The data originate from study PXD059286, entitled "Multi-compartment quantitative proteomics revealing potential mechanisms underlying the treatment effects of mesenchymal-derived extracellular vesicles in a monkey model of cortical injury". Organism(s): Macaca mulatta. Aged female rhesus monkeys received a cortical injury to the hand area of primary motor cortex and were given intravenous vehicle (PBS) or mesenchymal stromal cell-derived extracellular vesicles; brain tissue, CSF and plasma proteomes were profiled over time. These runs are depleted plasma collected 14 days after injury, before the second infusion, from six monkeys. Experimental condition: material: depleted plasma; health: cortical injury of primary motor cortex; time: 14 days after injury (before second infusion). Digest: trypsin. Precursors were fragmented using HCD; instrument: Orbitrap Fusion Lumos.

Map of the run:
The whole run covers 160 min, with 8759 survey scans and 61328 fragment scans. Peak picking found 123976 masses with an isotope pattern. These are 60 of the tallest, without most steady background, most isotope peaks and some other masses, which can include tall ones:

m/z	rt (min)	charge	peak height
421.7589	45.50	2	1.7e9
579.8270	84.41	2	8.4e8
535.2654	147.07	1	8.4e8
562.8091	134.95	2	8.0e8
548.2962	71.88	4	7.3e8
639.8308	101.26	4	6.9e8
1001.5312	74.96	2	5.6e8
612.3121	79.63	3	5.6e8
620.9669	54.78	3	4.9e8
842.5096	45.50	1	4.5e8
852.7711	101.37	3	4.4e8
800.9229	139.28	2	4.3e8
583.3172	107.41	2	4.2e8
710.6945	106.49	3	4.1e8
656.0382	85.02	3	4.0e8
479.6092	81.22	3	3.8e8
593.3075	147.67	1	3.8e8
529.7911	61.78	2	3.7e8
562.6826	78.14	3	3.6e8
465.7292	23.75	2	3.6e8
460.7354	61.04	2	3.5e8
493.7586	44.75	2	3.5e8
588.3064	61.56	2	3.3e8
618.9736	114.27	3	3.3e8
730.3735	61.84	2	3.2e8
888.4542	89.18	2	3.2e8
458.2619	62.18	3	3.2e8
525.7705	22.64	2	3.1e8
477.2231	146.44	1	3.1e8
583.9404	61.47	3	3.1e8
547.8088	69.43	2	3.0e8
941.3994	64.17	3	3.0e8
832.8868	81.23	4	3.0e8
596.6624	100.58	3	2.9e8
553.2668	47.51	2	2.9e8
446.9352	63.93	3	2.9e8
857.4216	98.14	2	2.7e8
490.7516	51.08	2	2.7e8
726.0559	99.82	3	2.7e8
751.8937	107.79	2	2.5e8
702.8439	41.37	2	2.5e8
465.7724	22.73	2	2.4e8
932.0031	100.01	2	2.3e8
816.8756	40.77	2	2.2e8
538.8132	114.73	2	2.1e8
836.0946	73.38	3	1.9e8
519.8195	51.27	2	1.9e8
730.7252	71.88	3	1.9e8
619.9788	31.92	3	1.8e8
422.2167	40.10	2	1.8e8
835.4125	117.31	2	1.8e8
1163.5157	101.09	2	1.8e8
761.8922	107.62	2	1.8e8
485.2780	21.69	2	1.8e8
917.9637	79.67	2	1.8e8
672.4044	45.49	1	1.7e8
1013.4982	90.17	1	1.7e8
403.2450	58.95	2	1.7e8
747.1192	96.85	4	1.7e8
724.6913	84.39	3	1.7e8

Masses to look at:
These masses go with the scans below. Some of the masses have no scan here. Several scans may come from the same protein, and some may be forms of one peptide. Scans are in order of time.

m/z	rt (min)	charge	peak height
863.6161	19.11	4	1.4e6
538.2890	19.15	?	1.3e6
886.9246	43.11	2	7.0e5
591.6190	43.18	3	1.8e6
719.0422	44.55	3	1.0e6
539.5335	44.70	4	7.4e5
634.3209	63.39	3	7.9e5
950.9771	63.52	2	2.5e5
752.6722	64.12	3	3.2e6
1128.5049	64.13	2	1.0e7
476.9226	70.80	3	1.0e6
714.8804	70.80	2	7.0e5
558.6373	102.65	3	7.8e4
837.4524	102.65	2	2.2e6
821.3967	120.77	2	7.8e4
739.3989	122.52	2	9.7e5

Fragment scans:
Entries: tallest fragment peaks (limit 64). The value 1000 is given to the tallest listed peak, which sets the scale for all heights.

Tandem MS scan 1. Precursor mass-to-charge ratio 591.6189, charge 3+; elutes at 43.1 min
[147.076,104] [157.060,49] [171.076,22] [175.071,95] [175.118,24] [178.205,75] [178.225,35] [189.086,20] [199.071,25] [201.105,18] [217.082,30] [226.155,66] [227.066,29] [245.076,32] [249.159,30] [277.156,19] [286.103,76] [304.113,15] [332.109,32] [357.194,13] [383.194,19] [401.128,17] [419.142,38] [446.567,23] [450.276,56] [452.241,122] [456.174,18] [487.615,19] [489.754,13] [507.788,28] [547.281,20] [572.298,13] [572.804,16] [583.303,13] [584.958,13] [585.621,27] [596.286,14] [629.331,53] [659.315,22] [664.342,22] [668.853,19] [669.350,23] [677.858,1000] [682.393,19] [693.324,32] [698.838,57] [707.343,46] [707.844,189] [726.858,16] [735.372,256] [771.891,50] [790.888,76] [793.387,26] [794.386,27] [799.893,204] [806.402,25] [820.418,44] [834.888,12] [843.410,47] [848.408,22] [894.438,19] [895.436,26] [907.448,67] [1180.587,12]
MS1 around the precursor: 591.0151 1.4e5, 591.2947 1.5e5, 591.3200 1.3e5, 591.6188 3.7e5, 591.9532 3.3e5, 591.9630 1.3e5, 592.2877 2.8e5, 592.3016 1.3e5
Assignment: SSEDPNEDIVERNIR
Conf.: 0.99
From: Joining chain of multimeric IgA and IgM (JCHAIN, A0A5F7ZI29)
Ion assignments:
[147.076,104](a2+) [157.060,49](b2-H2O+) [171.076,22](none) [175.071,95](b2+) [175.118,24](y1+) [178.205,75](none) [178.225,35](none) [189.086,20](internal SE-CO) [199.071,25](internal SE-H2O) [201.105,18](none) [217.082,30](internal SE) [226.155,66](none) [227.066,29](internal ED-H2O) [245.076,32](internal ED) [249.159,30](none) [277.156,19](none) [286.103,76](b3-H2O+) [304.113,15](b3+) [332.109,32](internal SED) [357.194,13](none) [383.194,19](none) [401.128,17](b4-H2O+) [419.142,38](b4+) [446.567,23](none) [450.276,56](y7++) [452.241,122](none) [456.174,18](internal EDPN) [487.615,19](none) [489.754,13](none) [507.788,28](y8++) [547.281,20](none) [572.298,13](none) [572.804,16](none) [583.303,13](none) [584.958,13](none) [585.621,27](p-H2O+++) [596.286,14](none) [629.331,53](y10++) [659.315,22](none) [664.342,22](none) [668.853,19](y11-H2O++) [669.350,23](y11-NH3++) [677.858,1000](y11++) [682.393,19](none) [693.324,32](none) [698.838,57](none) [707.343,46](none) [707.844,189](none) [726.858,16](y12-NH3++) [735.372,256](y12++) [771.891,50](none) [790.888,76](y13-H2O++) [793.387,26](none) [794.386,27](none) [799.893,204](y13++) [806.402,25](none) [820.418,44](none) [834.888,12](y14-NH3++) [843.410,47](y14++) [848.408,22](none) [894.438,19](none) [895.436,26](none) [907.448,67](none) [1180.587,12](none)
Probable co-eluting peptide: MPKPGLDHTEASFSPR, 3+, precursor 590.63. Ions: 357.194 is b3+ | 664.342 is y6+ | 793.387 is y7+ | 894.438 is y8+

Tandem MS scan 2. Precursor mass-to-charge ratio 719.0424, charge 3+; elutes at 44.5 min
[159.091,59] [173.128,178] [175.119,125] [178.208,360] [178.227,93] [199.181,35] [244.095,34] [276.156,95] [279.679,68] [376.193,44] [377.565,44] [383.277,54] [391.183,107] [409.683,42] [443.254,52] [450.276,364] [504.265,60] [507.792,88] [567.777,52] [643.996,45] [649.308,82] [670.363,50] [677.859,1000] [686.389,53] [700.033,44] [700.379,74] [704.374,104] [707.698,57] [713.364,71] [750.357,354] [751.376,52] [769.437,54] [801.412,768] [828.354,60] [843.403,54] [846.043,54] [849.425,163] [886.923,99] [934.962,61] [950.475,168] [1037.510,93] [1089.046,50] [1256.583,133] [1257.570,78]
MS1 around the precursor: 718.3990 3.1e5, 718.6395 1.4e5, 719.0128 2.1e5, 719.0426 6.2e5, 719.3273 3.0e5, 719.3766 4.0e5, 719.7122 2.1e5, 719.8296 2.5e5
Compared with scan 1, this peptide measures about 382.27 Da heavier. The peaks in common include scan 1's y1+, y7++, y8++, y11++ and y14++. Shifted by that mass: that scan's b3+ to 686.389 (b6+ here), b4+ to 801.412 (b7+ here).
Assignment: IIRSSEDPNEDIVERNIR
Conf.: 0.90
From: Joining chain of multimeric IgA and IgM (JCHAIN, A0A5F7ZI29)
Ion assignments:
[159.091,59](none) [173.128,178](none) [175.119,125](y1+) [178.208,360](none) [178.227,93](none) [199.181,35](a2+) [244.095,34](internal NE) [276.156,95](none) [279.679,68](y4++) [376.193,44](none) [377.565,44](none) [383.277,54](b3+) [391.183,107](none) [409.683,42](none) [443.254,52](none) [450.276,364](y7++) [504.265,60](none) [507.792,88](y8++) [567.777,52](none) [643.996,45](none) [649.308,82](none) [670.363,50](y5-NH3+) [677.859,1000](y11++) [686.389,53](b6+) [700.033,44](none) [700.379,74](none) [704.374,104](none) [707.698,57](none) [713.364,71](p-NH3+++) [750.357,354](none) [751.376,52](none) [769.437,54](y6-NH3+) [801.412,768](b7+) [828.354,60](none) [843.403,54](y14++) [846.043,54](none) [849.425,163](none) [886.923,99](y15++) [934.962,61](none) [950.475,168](none) [1037.510,93](none) [1089.046,50](none) [1256.583,133](b11+) [1257.570,78](none)
Probable co-eluting peptide: MDGPSTVTC(cam)INSR, 2+, precursor 719.33. Ions: 376.193 is y3+ | 649.308 is y5+ | 750.357 is y6+ | 849.425 is y7+ | 950.475 is y8+ | 1037.510 is y9+

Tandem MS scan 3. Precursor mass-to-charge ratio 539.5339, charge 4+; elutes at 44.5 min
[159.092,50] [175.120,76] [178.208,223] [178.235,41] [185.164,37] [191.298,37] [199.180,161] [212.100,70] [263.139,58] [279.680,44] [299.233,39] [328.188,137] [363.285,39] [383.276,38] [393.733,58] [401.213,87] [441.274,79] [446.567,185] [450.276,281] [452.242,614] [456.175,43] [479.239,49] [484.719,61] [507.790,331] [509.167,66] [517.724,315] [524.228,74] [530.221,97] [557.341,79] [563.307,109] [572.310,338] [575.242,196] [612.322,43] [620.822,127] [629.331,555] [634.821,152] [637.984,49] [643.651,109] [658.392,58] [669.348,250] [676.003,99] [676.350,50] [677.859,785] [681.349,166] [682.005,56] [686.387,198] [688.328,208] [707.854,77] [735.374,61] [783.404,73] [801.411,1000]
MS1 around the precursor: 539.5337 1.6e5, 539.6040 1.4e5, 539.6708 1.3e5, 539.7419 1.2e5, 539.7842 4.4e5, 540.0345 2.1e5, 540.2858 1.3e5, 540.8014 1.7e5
Same neutral mass as scan 2, at another charge and at about the same time. Recurring here: scan 2's b3+, b6+, b7+, y1+, y4++, y7++, y8++ and y11++.
Assignment: IIRSSEDPNEDIVERNIR
Conf.: 0.99
From: Joining chain of multimeric IgA and IgM (JCHAIN, A0A5F7ZI29)
Ion assignments:
[159.092,50](none) [175.120,76](y1+) [178.208,223](none) [178.235,41](none) [185.164,37](none) [191.298,37](none) [199.180,161](a2+) [212.100,70](none) [263.139,58](none) [279.680,44](y4++) [299.233,39](none) [328.188,137](internal DIV) [363.285,39](none) [383.276,38](b3+) [393.733,58](y6++) [401.213,87](b7++) [441.274,79](y7-H2O++) [446.567,185](none) [450.276,281](y7++) [452.242,614](y11+++) [456.175,43](internal EDPN) [479.239,49](none) [484.719,61](none) [507.790,331](y8++) [509.167,66](none) [517.724,315](none) [524.228,74](none) [530.221,97](none) [557.341,79](b5+) [563.307,109](y9-H2O++) [572.310,338](y9++) [575.242,196](none) [612.322,43](none) [620.822,127](y10-NH3++) [629.331,555](y10++) [634.821,152](none) [637.984,49](none) [643.651,109](y16+++) [658.392,58](a6+) [669.348,250](none) [676.003,99](none) [676.350,50](none) [677.859,785](y11++) [681.349,166](y17+++) [682.005,56](none) [686.387,198](b6+) [688.328,208](none) [707.854,77](none) [735.374,61](y12++) [783.404,73](b7-H2O+) [801.411,1000](b7+)

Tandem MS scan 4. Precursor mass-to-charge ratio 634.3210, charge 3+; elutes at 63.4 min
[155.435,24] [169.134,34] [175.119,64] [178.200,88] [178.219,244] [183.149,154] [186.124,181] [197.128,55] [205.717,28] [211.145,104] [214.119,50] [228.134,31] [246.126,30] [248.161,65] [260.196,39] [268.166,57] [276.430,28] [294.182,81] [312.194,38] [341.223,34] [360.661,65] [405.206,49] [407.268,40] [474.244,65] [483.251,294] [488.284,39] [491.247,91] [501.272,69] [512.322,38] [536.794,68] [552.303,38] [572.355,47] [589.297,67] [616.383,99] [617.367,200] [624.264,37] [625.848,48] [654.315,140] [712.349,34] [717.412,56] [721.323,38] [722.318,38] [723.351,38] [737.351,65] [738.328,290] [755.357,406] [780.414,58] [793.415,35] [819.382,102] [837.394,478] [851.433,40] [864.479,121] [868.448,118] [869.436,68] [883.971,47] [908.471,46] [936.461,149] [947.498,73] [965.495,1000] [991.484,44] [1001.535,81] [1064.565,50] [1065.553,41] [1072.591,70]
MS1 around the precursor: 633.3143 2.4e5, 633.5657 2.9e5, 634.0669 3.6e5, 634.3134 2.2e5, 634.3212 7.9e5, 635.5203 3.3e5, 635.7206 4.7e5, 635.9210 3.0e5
Assignment: NKC(cam)YTAVVPLTYGGETK
Conf.: 0.99
From: Joining chain of multimeric IgA and IgM (JCHAIN, A0A5F7ZI29)
Ion assignments:
[155.435,24](none) [169.134,34](internal VP-CO) [175.119,64](none) [178.200,88](none) [178.219,244](none) [183.149,154](internal PL-CO) [186.124,181](none) [197.128,55](internal VP) [205.717,28](none) [211.145,104](internal PL) [214.119,50](none) [228.134,31](none) [246.126,30](y5++) [248.161,65](y2+) [260.196,39](none) [268.166,57](none) [276.430,28](none) [294.182,81](internal PLT-H2O) [312.194,38](internal PLT) [341.223,34](none) [360.661,65](b6-H2O++) [405.206,49](none) [407.268,40](none) [474.244,65](y9-H2O++) [483.251,294](y9++) [488.284,39](none) [491.247,91](y5+) [501.272,69](none) [512.322,38](none) [536.794,68](none) [552.303,38](none) [572.355,47](none) [589.297,67](internal PLTYGG) [616.383,99](none) [617.367,200](none) [624.264,37](none) [625.848,48](none) [654.315,140](y6+) [712.349,34](none) [717.412,56](none) [721.323,38](none) [722.318,38](none) [723.351,38](none) [737.351,65](y7-H2O+) [738.328,290](b6+) [755.357,406](y7+) [780.414,58](none) [793.415,35](none) [819.382,102](b7-H2O+) [837.394,478](b7+) [851.433,40](none) [864.479,121](none) [868.448,118](y8+) [869.436,68](none) [883.971,47](none) [908.471,46](a8+) [936.461,149](b8+) [947.498,73](none) [965.495,1000](y9+) [991.484,44](none) [1001.535,81](none) [1064.565,50](y10+) [1065.553,41](none) [1072.591,70](none)

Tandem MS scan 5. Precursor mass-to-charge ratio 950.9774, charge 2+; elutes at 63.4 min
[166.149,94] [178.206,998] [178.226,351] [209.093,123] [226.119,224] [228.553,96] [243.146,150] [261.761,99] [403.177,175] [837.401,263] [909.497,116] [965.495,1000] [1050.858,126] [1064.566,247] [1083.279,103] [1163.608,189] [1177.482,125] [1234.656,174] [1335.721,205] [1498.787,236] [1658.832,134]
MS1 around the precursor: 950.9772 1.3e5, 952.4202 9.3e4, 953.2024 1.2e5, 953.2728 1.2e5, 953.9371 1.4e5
The same neutral mass as scan 4, at another charge and at about the same time. The peaks in common include scan 4's b7+, y9+ and y10+.
Assignment: NKC(cam)YTAVVPLTYGGETK
Conf.: 0.90
From: Joining chain of multimeric IgA and IgM (JCHAIN, A0A5F7ZI29)
Ion assignments:
[166.149,94](none) [178.206,998](none) [178.226,351](none) [209.093,123](none) [226.119,224](b2-NH3+) [228.553,96](none) [243.146,150](b2+) [261.761,99](none) [403.177,175](b3+) [837.401,263](b7+) [909.497,116](none) [965.495,1000](y9+) [1050.858,126](none) [1064.566,247](y10+) [1083.279,103](none) [1163.608,189](none) [1177.482,125](none) [1234.656,174](y12+) [1335.721,205](y13+) [1498.787,236](y14+) [1658.832,134](y15+)

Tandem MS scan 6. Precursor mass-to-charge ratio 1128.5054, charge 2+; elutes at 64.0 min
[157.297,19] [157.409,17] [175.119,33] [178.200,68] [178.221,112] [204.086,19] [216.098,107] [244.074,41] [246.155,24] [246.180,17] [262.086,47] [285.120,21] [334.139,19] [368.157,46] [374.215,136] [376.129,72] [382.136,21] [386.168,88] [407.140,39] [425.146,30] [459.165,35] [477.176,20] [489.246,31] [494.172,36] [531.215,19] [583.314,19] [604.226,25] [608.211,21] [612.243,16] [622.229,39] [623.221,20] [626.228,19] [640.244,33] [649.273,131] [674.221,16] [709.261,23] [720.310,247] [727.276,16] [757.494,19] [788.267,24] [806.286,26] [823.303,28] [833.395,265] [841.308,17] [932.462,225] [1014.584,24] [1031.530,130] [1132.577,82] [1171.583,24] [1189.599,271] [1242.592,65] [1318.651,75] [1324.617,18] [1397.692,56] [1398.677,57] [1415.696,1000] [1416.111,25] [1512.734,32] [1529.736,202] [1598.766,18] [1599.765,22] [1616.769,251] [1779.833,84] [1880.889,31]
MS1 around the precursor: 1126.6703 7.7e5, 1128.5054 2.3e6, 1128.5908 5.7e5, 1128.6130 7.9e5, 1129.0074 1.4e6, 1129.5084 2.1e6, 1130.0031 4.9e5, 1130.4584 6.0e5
Assignment: SQC(cam)TYSNPEGTVVLAC(cam)DQAR
Conf.: 0.99
From: Carboxypeptidase N subunit 2 (CPN2, F7B749)
Ion assignments:
[157.297,19](none) [157.409,17](none) [175.119,33](y1+) [178.200,68](none) [178.221,112](none) [204.086,19](none) [216.098,107](b2+) [244.074,41](internal C(cam)T-H2O) [246.155,24](y2+) [246.180,17](none) [262.086,47](internal C(cam)T) [285.120,21](none) [334.139,19](none) [368.157,46](none) [374.215,136](y3+) [376.129,72](b3+) [382.136,21](none) [386.168,88](none) [407.140,39](internal C(cam)TY-H2O) [425.146,30](internal C(cam)TY) [459.165,35](b4-H2O+) [477.176,20](b4+) [489.246,31](y4+) [494.172,36](none) [531.215,19](none) [583.314,19](none) [604.226,25](none) [608.211,21](none) [612.243,16](a5+) [622.229,39](b5-H2O+) [623.221,20](none) [626.228,19](none) [640.244,33](b5+) [649.273,131](y5+) [674.221,16](none) [709.261,23](b6-H2O+) [720.310,247](y6+) [727.276,16](b6+) [757.494,19](none) [788.267,24](none) [806.286,26](none) [823.303,28](b7-H2O+) [833.395,265](y7+) [841.308,17](b7+) [932.462,225](y8+) [1014.584,24](none) [1031.530,130](y9+) [1132.577,82](y10+) [1171.583,24](y11-H2O+) [1189.599,271](y11+) [1242.592,65](none) [1318.651,75](y12+) [1324.617,18](none) [1397.692,56](y13-H2O+) [1398.677,57](y13-NH3+) [1415.696,1000](y13+) [1416.111,25](none) [1512.734,32](none) [1529.736,202](y14+) [1598.766,18](y15-H2O+) [1599.765,22](y15-H2O+ M+1) [1616.769,251](y15+) [1779.833,84](y16+) [1880.889,31](y17+)

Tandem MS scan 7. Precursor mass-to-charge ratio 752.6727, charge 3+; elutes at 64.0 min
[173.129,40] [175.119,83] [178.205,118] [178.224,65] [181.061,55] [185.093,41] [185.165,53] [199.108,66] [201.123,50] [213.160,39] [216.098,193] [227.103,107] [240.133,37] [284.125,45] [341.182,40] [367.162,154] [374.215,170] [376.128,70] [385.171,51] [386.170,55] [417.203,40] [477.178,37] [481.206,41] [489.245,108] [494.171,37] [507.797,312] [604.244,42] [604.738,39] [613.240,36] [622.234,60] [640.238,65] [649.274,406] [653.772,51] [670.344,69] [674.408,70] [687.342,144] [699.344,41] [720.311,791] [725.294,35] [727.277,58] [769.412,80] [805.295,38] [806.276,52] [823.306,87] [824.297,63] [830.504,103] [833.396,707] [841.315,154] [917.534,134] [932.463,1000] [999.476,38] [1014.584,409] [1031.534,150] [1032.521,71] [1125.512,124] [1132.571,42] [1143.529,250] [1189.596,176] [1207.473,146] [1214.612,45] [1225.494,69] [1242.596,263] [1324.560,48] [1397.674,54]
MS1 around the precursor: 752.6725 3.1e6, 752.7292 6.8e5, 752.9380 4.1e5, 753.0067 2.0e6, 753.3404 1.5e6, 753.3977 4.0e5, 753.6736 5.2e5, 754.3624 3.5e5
Same neutral mass as scan 6, at another charge and at about the same time. The peaks in common include scan 6's y4+, y5+, y6+, y7+, y8+, y9+, y10+ and y11+.
Assignment: SQC(cam)TYSNPEGTVVLAC(cam)DQAR
Conf.: 0.99
From: Carboxypeptidase N subunit 2 (CPN2, F7B749)
Ion assignments:
[173.129,40](none) [175.119,83](y1+) [178.205,118](none) [178.224,65](none) [181.061,55](none) [185.093,41](none) [185.165,53](internal VL-CO) [199.108,66](internal PE-CO) [201.123,50](none) [213.160,39](internal VL) [216.098,193](b2+) [227.103,107](internal PE) [240.133,37](none) [284.125,45](internal PEG) [341.182,40](none) [367.162,154](none) [374.215,170](y3+) [376.128,70](b3+) [385.171,51](internal PEGT) [386.170,55](none) [417.203,40](y7++) [477.178,37](b4+) [481.206,41](none) [489.245,108](y4+) [494.171,37](none) [507.797,312](none) [604.244,42](none) [604.738,39](none) [613.240,36](none) [622.234,60](b5-H2O+) [640.238,65](b5+) [649.274,406](y5+) [653.772,51](none) [670.344,69](none) [674.408,70](none) [687.342,144](none) [699.344,41](y13-H2O++) [720.311,791](y6+) [725.294,35](none) [727.277,58](b6+) [769.412,80](none) [805.295,38](none) [806.276,52](none) [823.306,87](b7-H2O+) [824.297,63](b7-NH3+) [830.504,103](none) [833.396,707](y7+) [841.315,154](b7+) [917.534,134](none) [932.463,1000](y8+) [999.476,38](none) [1014.584,409](none) [1031.534,150](y9+) [1032.521,71](none) [1125.512,124](none) [1132.571,42](y10+) [1143.529,250](none) [1189.596,176](y11+) [1207.473,146](b11-H2O+) [1214.612,45](none) [1225.494,69](b11+) [1242.596,263](none) [1324.560,48](b12+) [1397.674,54](y13-H2O+)
Probable co-eluting peptide: VTTVASHTSDSGVPSGVTEVVVK, 3+, precursor 752.73. Ions: 201.123 is b2+ | 674.408 is y6+ | 830.504 is y8+ | 917.534 is y9+ | 999.476 is b10+ | 1014.584 is y10+ | 1143.529 is b12+ | 1242.596 is b13+

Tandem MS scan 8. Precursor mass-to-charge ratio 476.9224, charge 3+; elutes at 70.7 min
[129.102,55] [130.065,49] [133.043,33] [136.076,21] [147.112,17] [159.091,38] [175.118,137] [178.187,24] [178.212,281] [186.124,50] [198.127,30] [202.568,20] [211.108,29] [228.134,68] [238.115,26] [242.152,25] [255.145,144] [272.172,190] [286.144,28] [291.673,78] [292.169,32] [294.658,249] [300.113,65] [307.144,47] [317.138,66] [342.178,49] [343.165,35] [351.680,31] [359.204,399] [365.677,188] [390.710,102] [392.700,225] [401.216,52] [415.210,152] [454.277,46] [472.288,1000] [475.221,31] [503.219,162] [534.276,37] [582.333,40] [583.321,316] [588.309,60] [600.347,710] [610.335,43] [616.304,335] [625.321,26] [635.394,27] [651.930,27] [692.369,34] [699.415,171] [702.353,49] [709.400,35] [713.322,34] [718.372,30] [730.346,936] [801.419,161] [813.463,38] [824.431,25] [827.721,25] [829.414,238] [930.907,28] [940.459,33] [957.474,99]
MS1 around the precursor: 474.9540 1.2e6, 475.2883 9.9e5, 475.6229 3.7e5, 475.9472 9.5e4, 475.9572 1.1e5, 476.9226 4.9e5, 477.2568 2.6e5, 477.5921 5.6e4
Assignment: C(cam)RWLNVQLSPR
Conf.: 0.99
From: Carboxypeptidase N subunit 2 (CPN2, F7B749)
Ion assignments:
[129.102,55](none) [130.065,49](none) [133.043,33](a1+) [136.076,21](none) [147.112,17](none) [159.091,38](immonium W) [175.118,137](y1+) [178.187,24](none) [178.212,281](none) [186.124,50](none) [198.127,30](none) [202.568,20](none) [211.108,29](none) [228.134,68](y4-NH3++) [238.115,26](none) [242.152,25](internal QL) [255.145,144](y2-NH3+) [272.172,190](y2+) [286.144,28](none) [291.673,78](y5-H2O++) [292.169,32](none) [294.658,249](none) [300.113,65](b2-NH3+) [307.144,47](none) [317.138,66](b2+) [342.178,49](y3-NH3+) [343.165,35](none) [351.680,31](none) [359.204,399](y3+) [365.677,188](b5++) [390.710,102](none) [392.700,225](none) [401.216,52](none) [415.210,152](b6++) [454.277,46](y4-H2O+) [472.288,1000](y4+) [475.221,31](a3+) [503.219,162](b3+) [534.276,37](none) [582.333,40](y5-H2O+) [583.321,316](y5-NH3+) [588.309,60](a4+) [600.347,710](y5+) [610.335,43](none) [616.304,335](b4+) [625.321,26](none) [635.394,27](none) [651.930,27](none) [692.369,34](none) [699.415,171](y6+) [702.353,49](a5+) [709.400,35](none) [713.322,34](b5-NH3+) [718.372,30](none) [730.346,936](b5+) [801.419,161](a6+) [813.463,38](y7+) [824.431,25](none) [827.721,25](none) [829.414,238](b6+) [930.907,28](none) [940.459,33](none) [957.474,99](b7+)

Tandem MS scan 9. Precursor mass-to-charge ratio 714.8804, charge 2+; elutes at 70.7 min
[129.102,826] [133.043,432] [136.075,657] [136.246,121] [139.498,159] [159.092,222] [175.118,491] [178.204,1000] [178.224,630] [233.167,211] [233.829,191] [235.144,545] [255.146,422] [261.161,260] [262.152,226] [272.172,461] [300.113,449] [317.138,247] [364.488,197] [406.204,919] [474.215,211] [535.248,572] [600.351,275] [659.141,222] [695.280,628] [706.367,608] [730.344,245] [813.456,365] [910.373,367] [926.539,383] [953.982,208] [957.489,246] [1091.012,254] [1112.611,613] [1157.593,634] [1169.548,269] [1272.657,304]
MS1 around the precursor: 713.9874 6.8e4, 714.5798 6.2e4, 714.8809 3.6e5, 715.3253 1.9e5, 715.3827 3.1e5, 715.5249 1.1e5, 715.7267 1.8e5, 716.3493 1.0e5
The same neutral mass as scan 8, at another charge and at about the same time. Shared peaks include scan 8's b2+, b5+, y1+, y2+, y5+ and y7+.
Assignment: C(cam)RWLNVQLSPR
Conf.: 0.99
From: Carboxypeptidase N subunit 2 (CPN2, F7B749)
Ion assignments:
[129.102,826](none) [133.043,432](a1+) [136.075,657](none) [136.246,121](none) [139.498,159](none) [159.092,222](immonium W) [175.118,491](y1+) [178.204,1000](none) [178.224,630](none) [233.167,211](none) [233.829,191](none) [235.144,545](none) [255.146,422](y2-NH3+) [261.161,260](none) [262.152,226](none) [272.172,461](y2+) [300.113,449](b2-NH3+) [317.138,247](b2+) [364.488,197](none) [406.204,919](b6-H2O++) [474.215,211](none) [535.248,572](none) [600.351,275](y5+) [659.141,222](none) [695.280,628](none) [706.367,608](p-NH3++) [730.344,245](b5+) [813.456,365](y7+) [910.373,367](none) [926.539,383](y8+) [953.982,208](none) [957.489,246](none) [1091.012,254](none) [1112.611,613](y9+) [1157.593,634](b9+) [1169.548,269](none) [1272.657,304](none)

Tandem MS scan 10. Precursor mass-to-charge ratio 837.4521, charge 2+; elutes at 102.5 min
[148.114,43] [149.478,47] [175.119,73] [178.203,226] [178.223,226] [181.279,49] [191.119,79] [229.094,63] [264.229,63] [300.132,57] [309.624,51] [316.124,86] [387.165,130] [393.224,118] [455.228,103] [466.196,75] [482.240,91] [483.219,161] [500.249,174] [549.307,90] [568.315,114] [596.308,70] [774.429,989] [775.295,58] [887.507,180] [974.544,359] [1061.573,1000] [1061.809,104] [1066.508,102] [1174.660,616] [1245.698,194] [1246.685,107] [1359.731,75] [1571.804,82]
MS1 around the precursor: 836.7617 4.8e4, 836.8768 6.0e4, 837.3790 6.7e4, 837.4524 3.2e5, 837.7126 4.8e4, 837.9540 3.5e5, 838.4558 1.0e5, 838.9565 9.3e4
Assignment: LSNNALSSLPQGVFAR
Conf.: 0.99
From: Carboxypeptidase N subunit 2 (CPN2, F7B749)
Ion assignments:
[148.114,43](none) [149.478,47](none) [175.119,73](y1+) [178.203,226](none) [178.223,226](none) [181.279,49](none) [191.119,79](none) [229.094,63](internal NN) [264.229,63](none) [300.132,57](internal NNA) [309.624,51](none) [316.124,86](internal SNN) [387.165,130](internal SNNA) [393.224,118](y3+) [455.228,103](none) [466.196,75](none) [482.240,91](b5-H2O+) [483.219,161](b5-NH3+) [500.249,174](b5+) [549.307,90](y5+) [568.315,114](none) [596.308,70](b6-NH3+) [774.429,989](y7+) [775.295,58](none) [887.507,180](y8+) [974.544,359](y9+) [1061.573,1000](y10+) [1061.809,104](none) [1066.508,102](none) [1174.660,616](y11+) [1245.698,194](y12+) [1246.685,107](none) [1359.731,75](y13+) [1571.804,82](none)

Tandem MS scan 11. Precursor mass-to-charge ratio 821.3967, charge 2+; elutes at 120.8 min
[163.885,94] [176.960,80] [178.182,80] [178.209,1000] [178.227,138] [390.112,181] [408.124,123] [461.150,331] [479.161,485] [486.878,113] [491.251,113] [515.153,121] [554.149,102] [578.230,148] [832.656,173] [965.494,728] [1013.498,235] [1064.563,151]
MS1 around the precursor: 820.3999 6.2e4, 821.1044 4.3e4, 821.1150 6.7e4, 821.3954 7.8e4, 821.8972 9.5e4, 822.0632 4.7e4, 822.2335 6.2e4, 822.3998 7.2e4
Assignment: C(pyrocam)YTAVVPLTYGGETK
Conf.: 0.40
From: Joining chain of multimeric IgA and IgM (JCHAIN, A0A5F7ZI29), if the peptide is right
Ion assignments:
[163.885,94](none) [176.960,80](none) [178.182,80](none) [178.209,1000](none) [178.227,138](none) [390.112,181](b3-H2O+) [408.124,123](b3+) [461.150,331](b4-H2O+) [479.161,485](b4+) [486.878,113](none) [491.251,113](y5+) [515.153,121](none) [554.149,102](none) [578.230,148](b5+) [832.656,173](none) [965.494,728](y9+) [1013.498,235](none) [1064.563,151](y10+)

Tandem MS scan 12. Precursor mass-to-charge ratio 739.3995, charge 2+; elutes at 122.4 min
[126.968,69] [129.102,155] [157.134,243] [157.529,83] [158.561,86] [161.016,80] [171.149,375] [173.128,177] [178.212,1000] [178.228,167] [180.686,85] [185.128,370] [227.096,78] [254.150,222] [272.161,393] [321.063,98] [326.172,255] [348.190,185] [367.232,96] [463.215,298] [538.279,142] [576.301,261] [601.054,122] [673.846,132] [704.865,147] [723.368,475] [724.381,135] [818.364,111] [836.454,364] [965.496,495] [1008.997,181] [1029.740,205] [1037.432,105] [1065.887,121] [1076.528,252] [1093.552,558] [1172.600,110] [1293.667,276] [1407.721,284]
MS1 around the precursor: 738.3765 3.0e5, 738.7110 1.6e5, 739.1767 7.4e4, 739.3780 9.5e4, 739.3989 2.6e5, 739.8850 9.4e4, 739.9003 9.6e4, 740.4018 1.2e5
Assignment: LASLQELFLDSNK
Conf.: 0.99
From: a variant or close relative of Carboxypeptidase N subunit 2 (CPN2, F7B749)
Ion assignments:
[126.968,69](none) [129.102,155](y1-H2O+) [157.134,243](a2+) [157.529,83](none) [158.561,86](none) [161.016,80](none) [171.149,375](none) [173.128,177](none) [178.212,1000](none) [178.228,167](none) [180.686,85](none) [185.128,370](b2+) [227.096,78](none) [254.150,222](b3-H2O+) [272.161,393](b3+) [321.063,98](none) [326.172,255](none) [348.190,185](y3+) [367.232,96](b4-H2O+) [463.215,298](y4+) [538.279,142](y9-H2O++) [576.301,261](y5+) [601.054,122](none) [673.846,132](y12-H2O++) [704.865,147](none) [723.368,475](y6+) [724.381,135](none) [818.364,111](none) [836.454,364](y7+) [965.496,495](y8+) [1008.997,181](none) [1029.740,205](none) [1037.432,105](none) [1065.887,121](none) [1076.528,252](y9-NH3+) [1093.552,558](y9+) [1172.600,110](none) [1293.667,276](y11+) [1407.721,284](none)

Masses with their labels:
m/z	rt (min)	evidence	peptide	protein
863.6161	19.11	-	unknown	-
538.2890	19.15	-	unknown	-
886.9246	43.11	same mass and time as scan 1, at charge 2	SSEDPNEDIVERNIR	JCHAIN
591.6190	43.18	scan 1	SSEDPNEDIVERNIR	JCHAIN
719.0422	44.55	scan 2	IIRSSEDPNEDIVERNIR	JCHAIN
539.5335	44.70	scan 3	IIRSSEDPNEDIVERNIR	JCHAIN
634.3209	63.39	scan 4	NKC(cam)YTAVVPLTYGGETK	JCHAIN
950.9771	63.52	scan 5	NKC(cam)YTAVVPLTYGGETK	JCHAIN
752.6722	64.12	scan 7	SQC(cam)TYSNPEGTVVLAC(cam)DQAR	CPN2
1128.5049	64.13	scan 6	SQC(cam)TYSNPEGTVVLAC(cam)DQAR	CPN2
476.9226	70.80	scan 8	C(cam)RWLNVQLSPR	CPN2
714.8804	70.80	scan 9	C(cam)RWLNVQLSPR	CPN2
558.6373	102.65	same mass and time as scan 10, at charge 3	LSNNALSSLPQGVFAR	CPN2
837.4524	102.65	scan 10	LSNNALSSLPQGVFAR	CPN2
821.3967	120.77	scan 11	C(pyrocam)YTAVVPLTYGGETK (only a guess)	JCHAIN, if the peptide is right
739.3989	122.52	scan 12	LASLQELFLDSNK	a variant or close relative of CPN2

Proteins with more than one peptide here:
- Scans 1, 2, 3, 4 and 5: 3 peptides of Joining chain of multimeric IgA and IgM (JCHAIN, A0A5F7ZI29). These scans cover residues 100-117 and 185-201 of its 215 residues. Scan 11 may belong here too.
- Scans 6, 7, 8, 9, 10 and 12: 4 peptides of Carboxypeptidase N subunit 2 (CPN2, F7B749) or of its close relatives.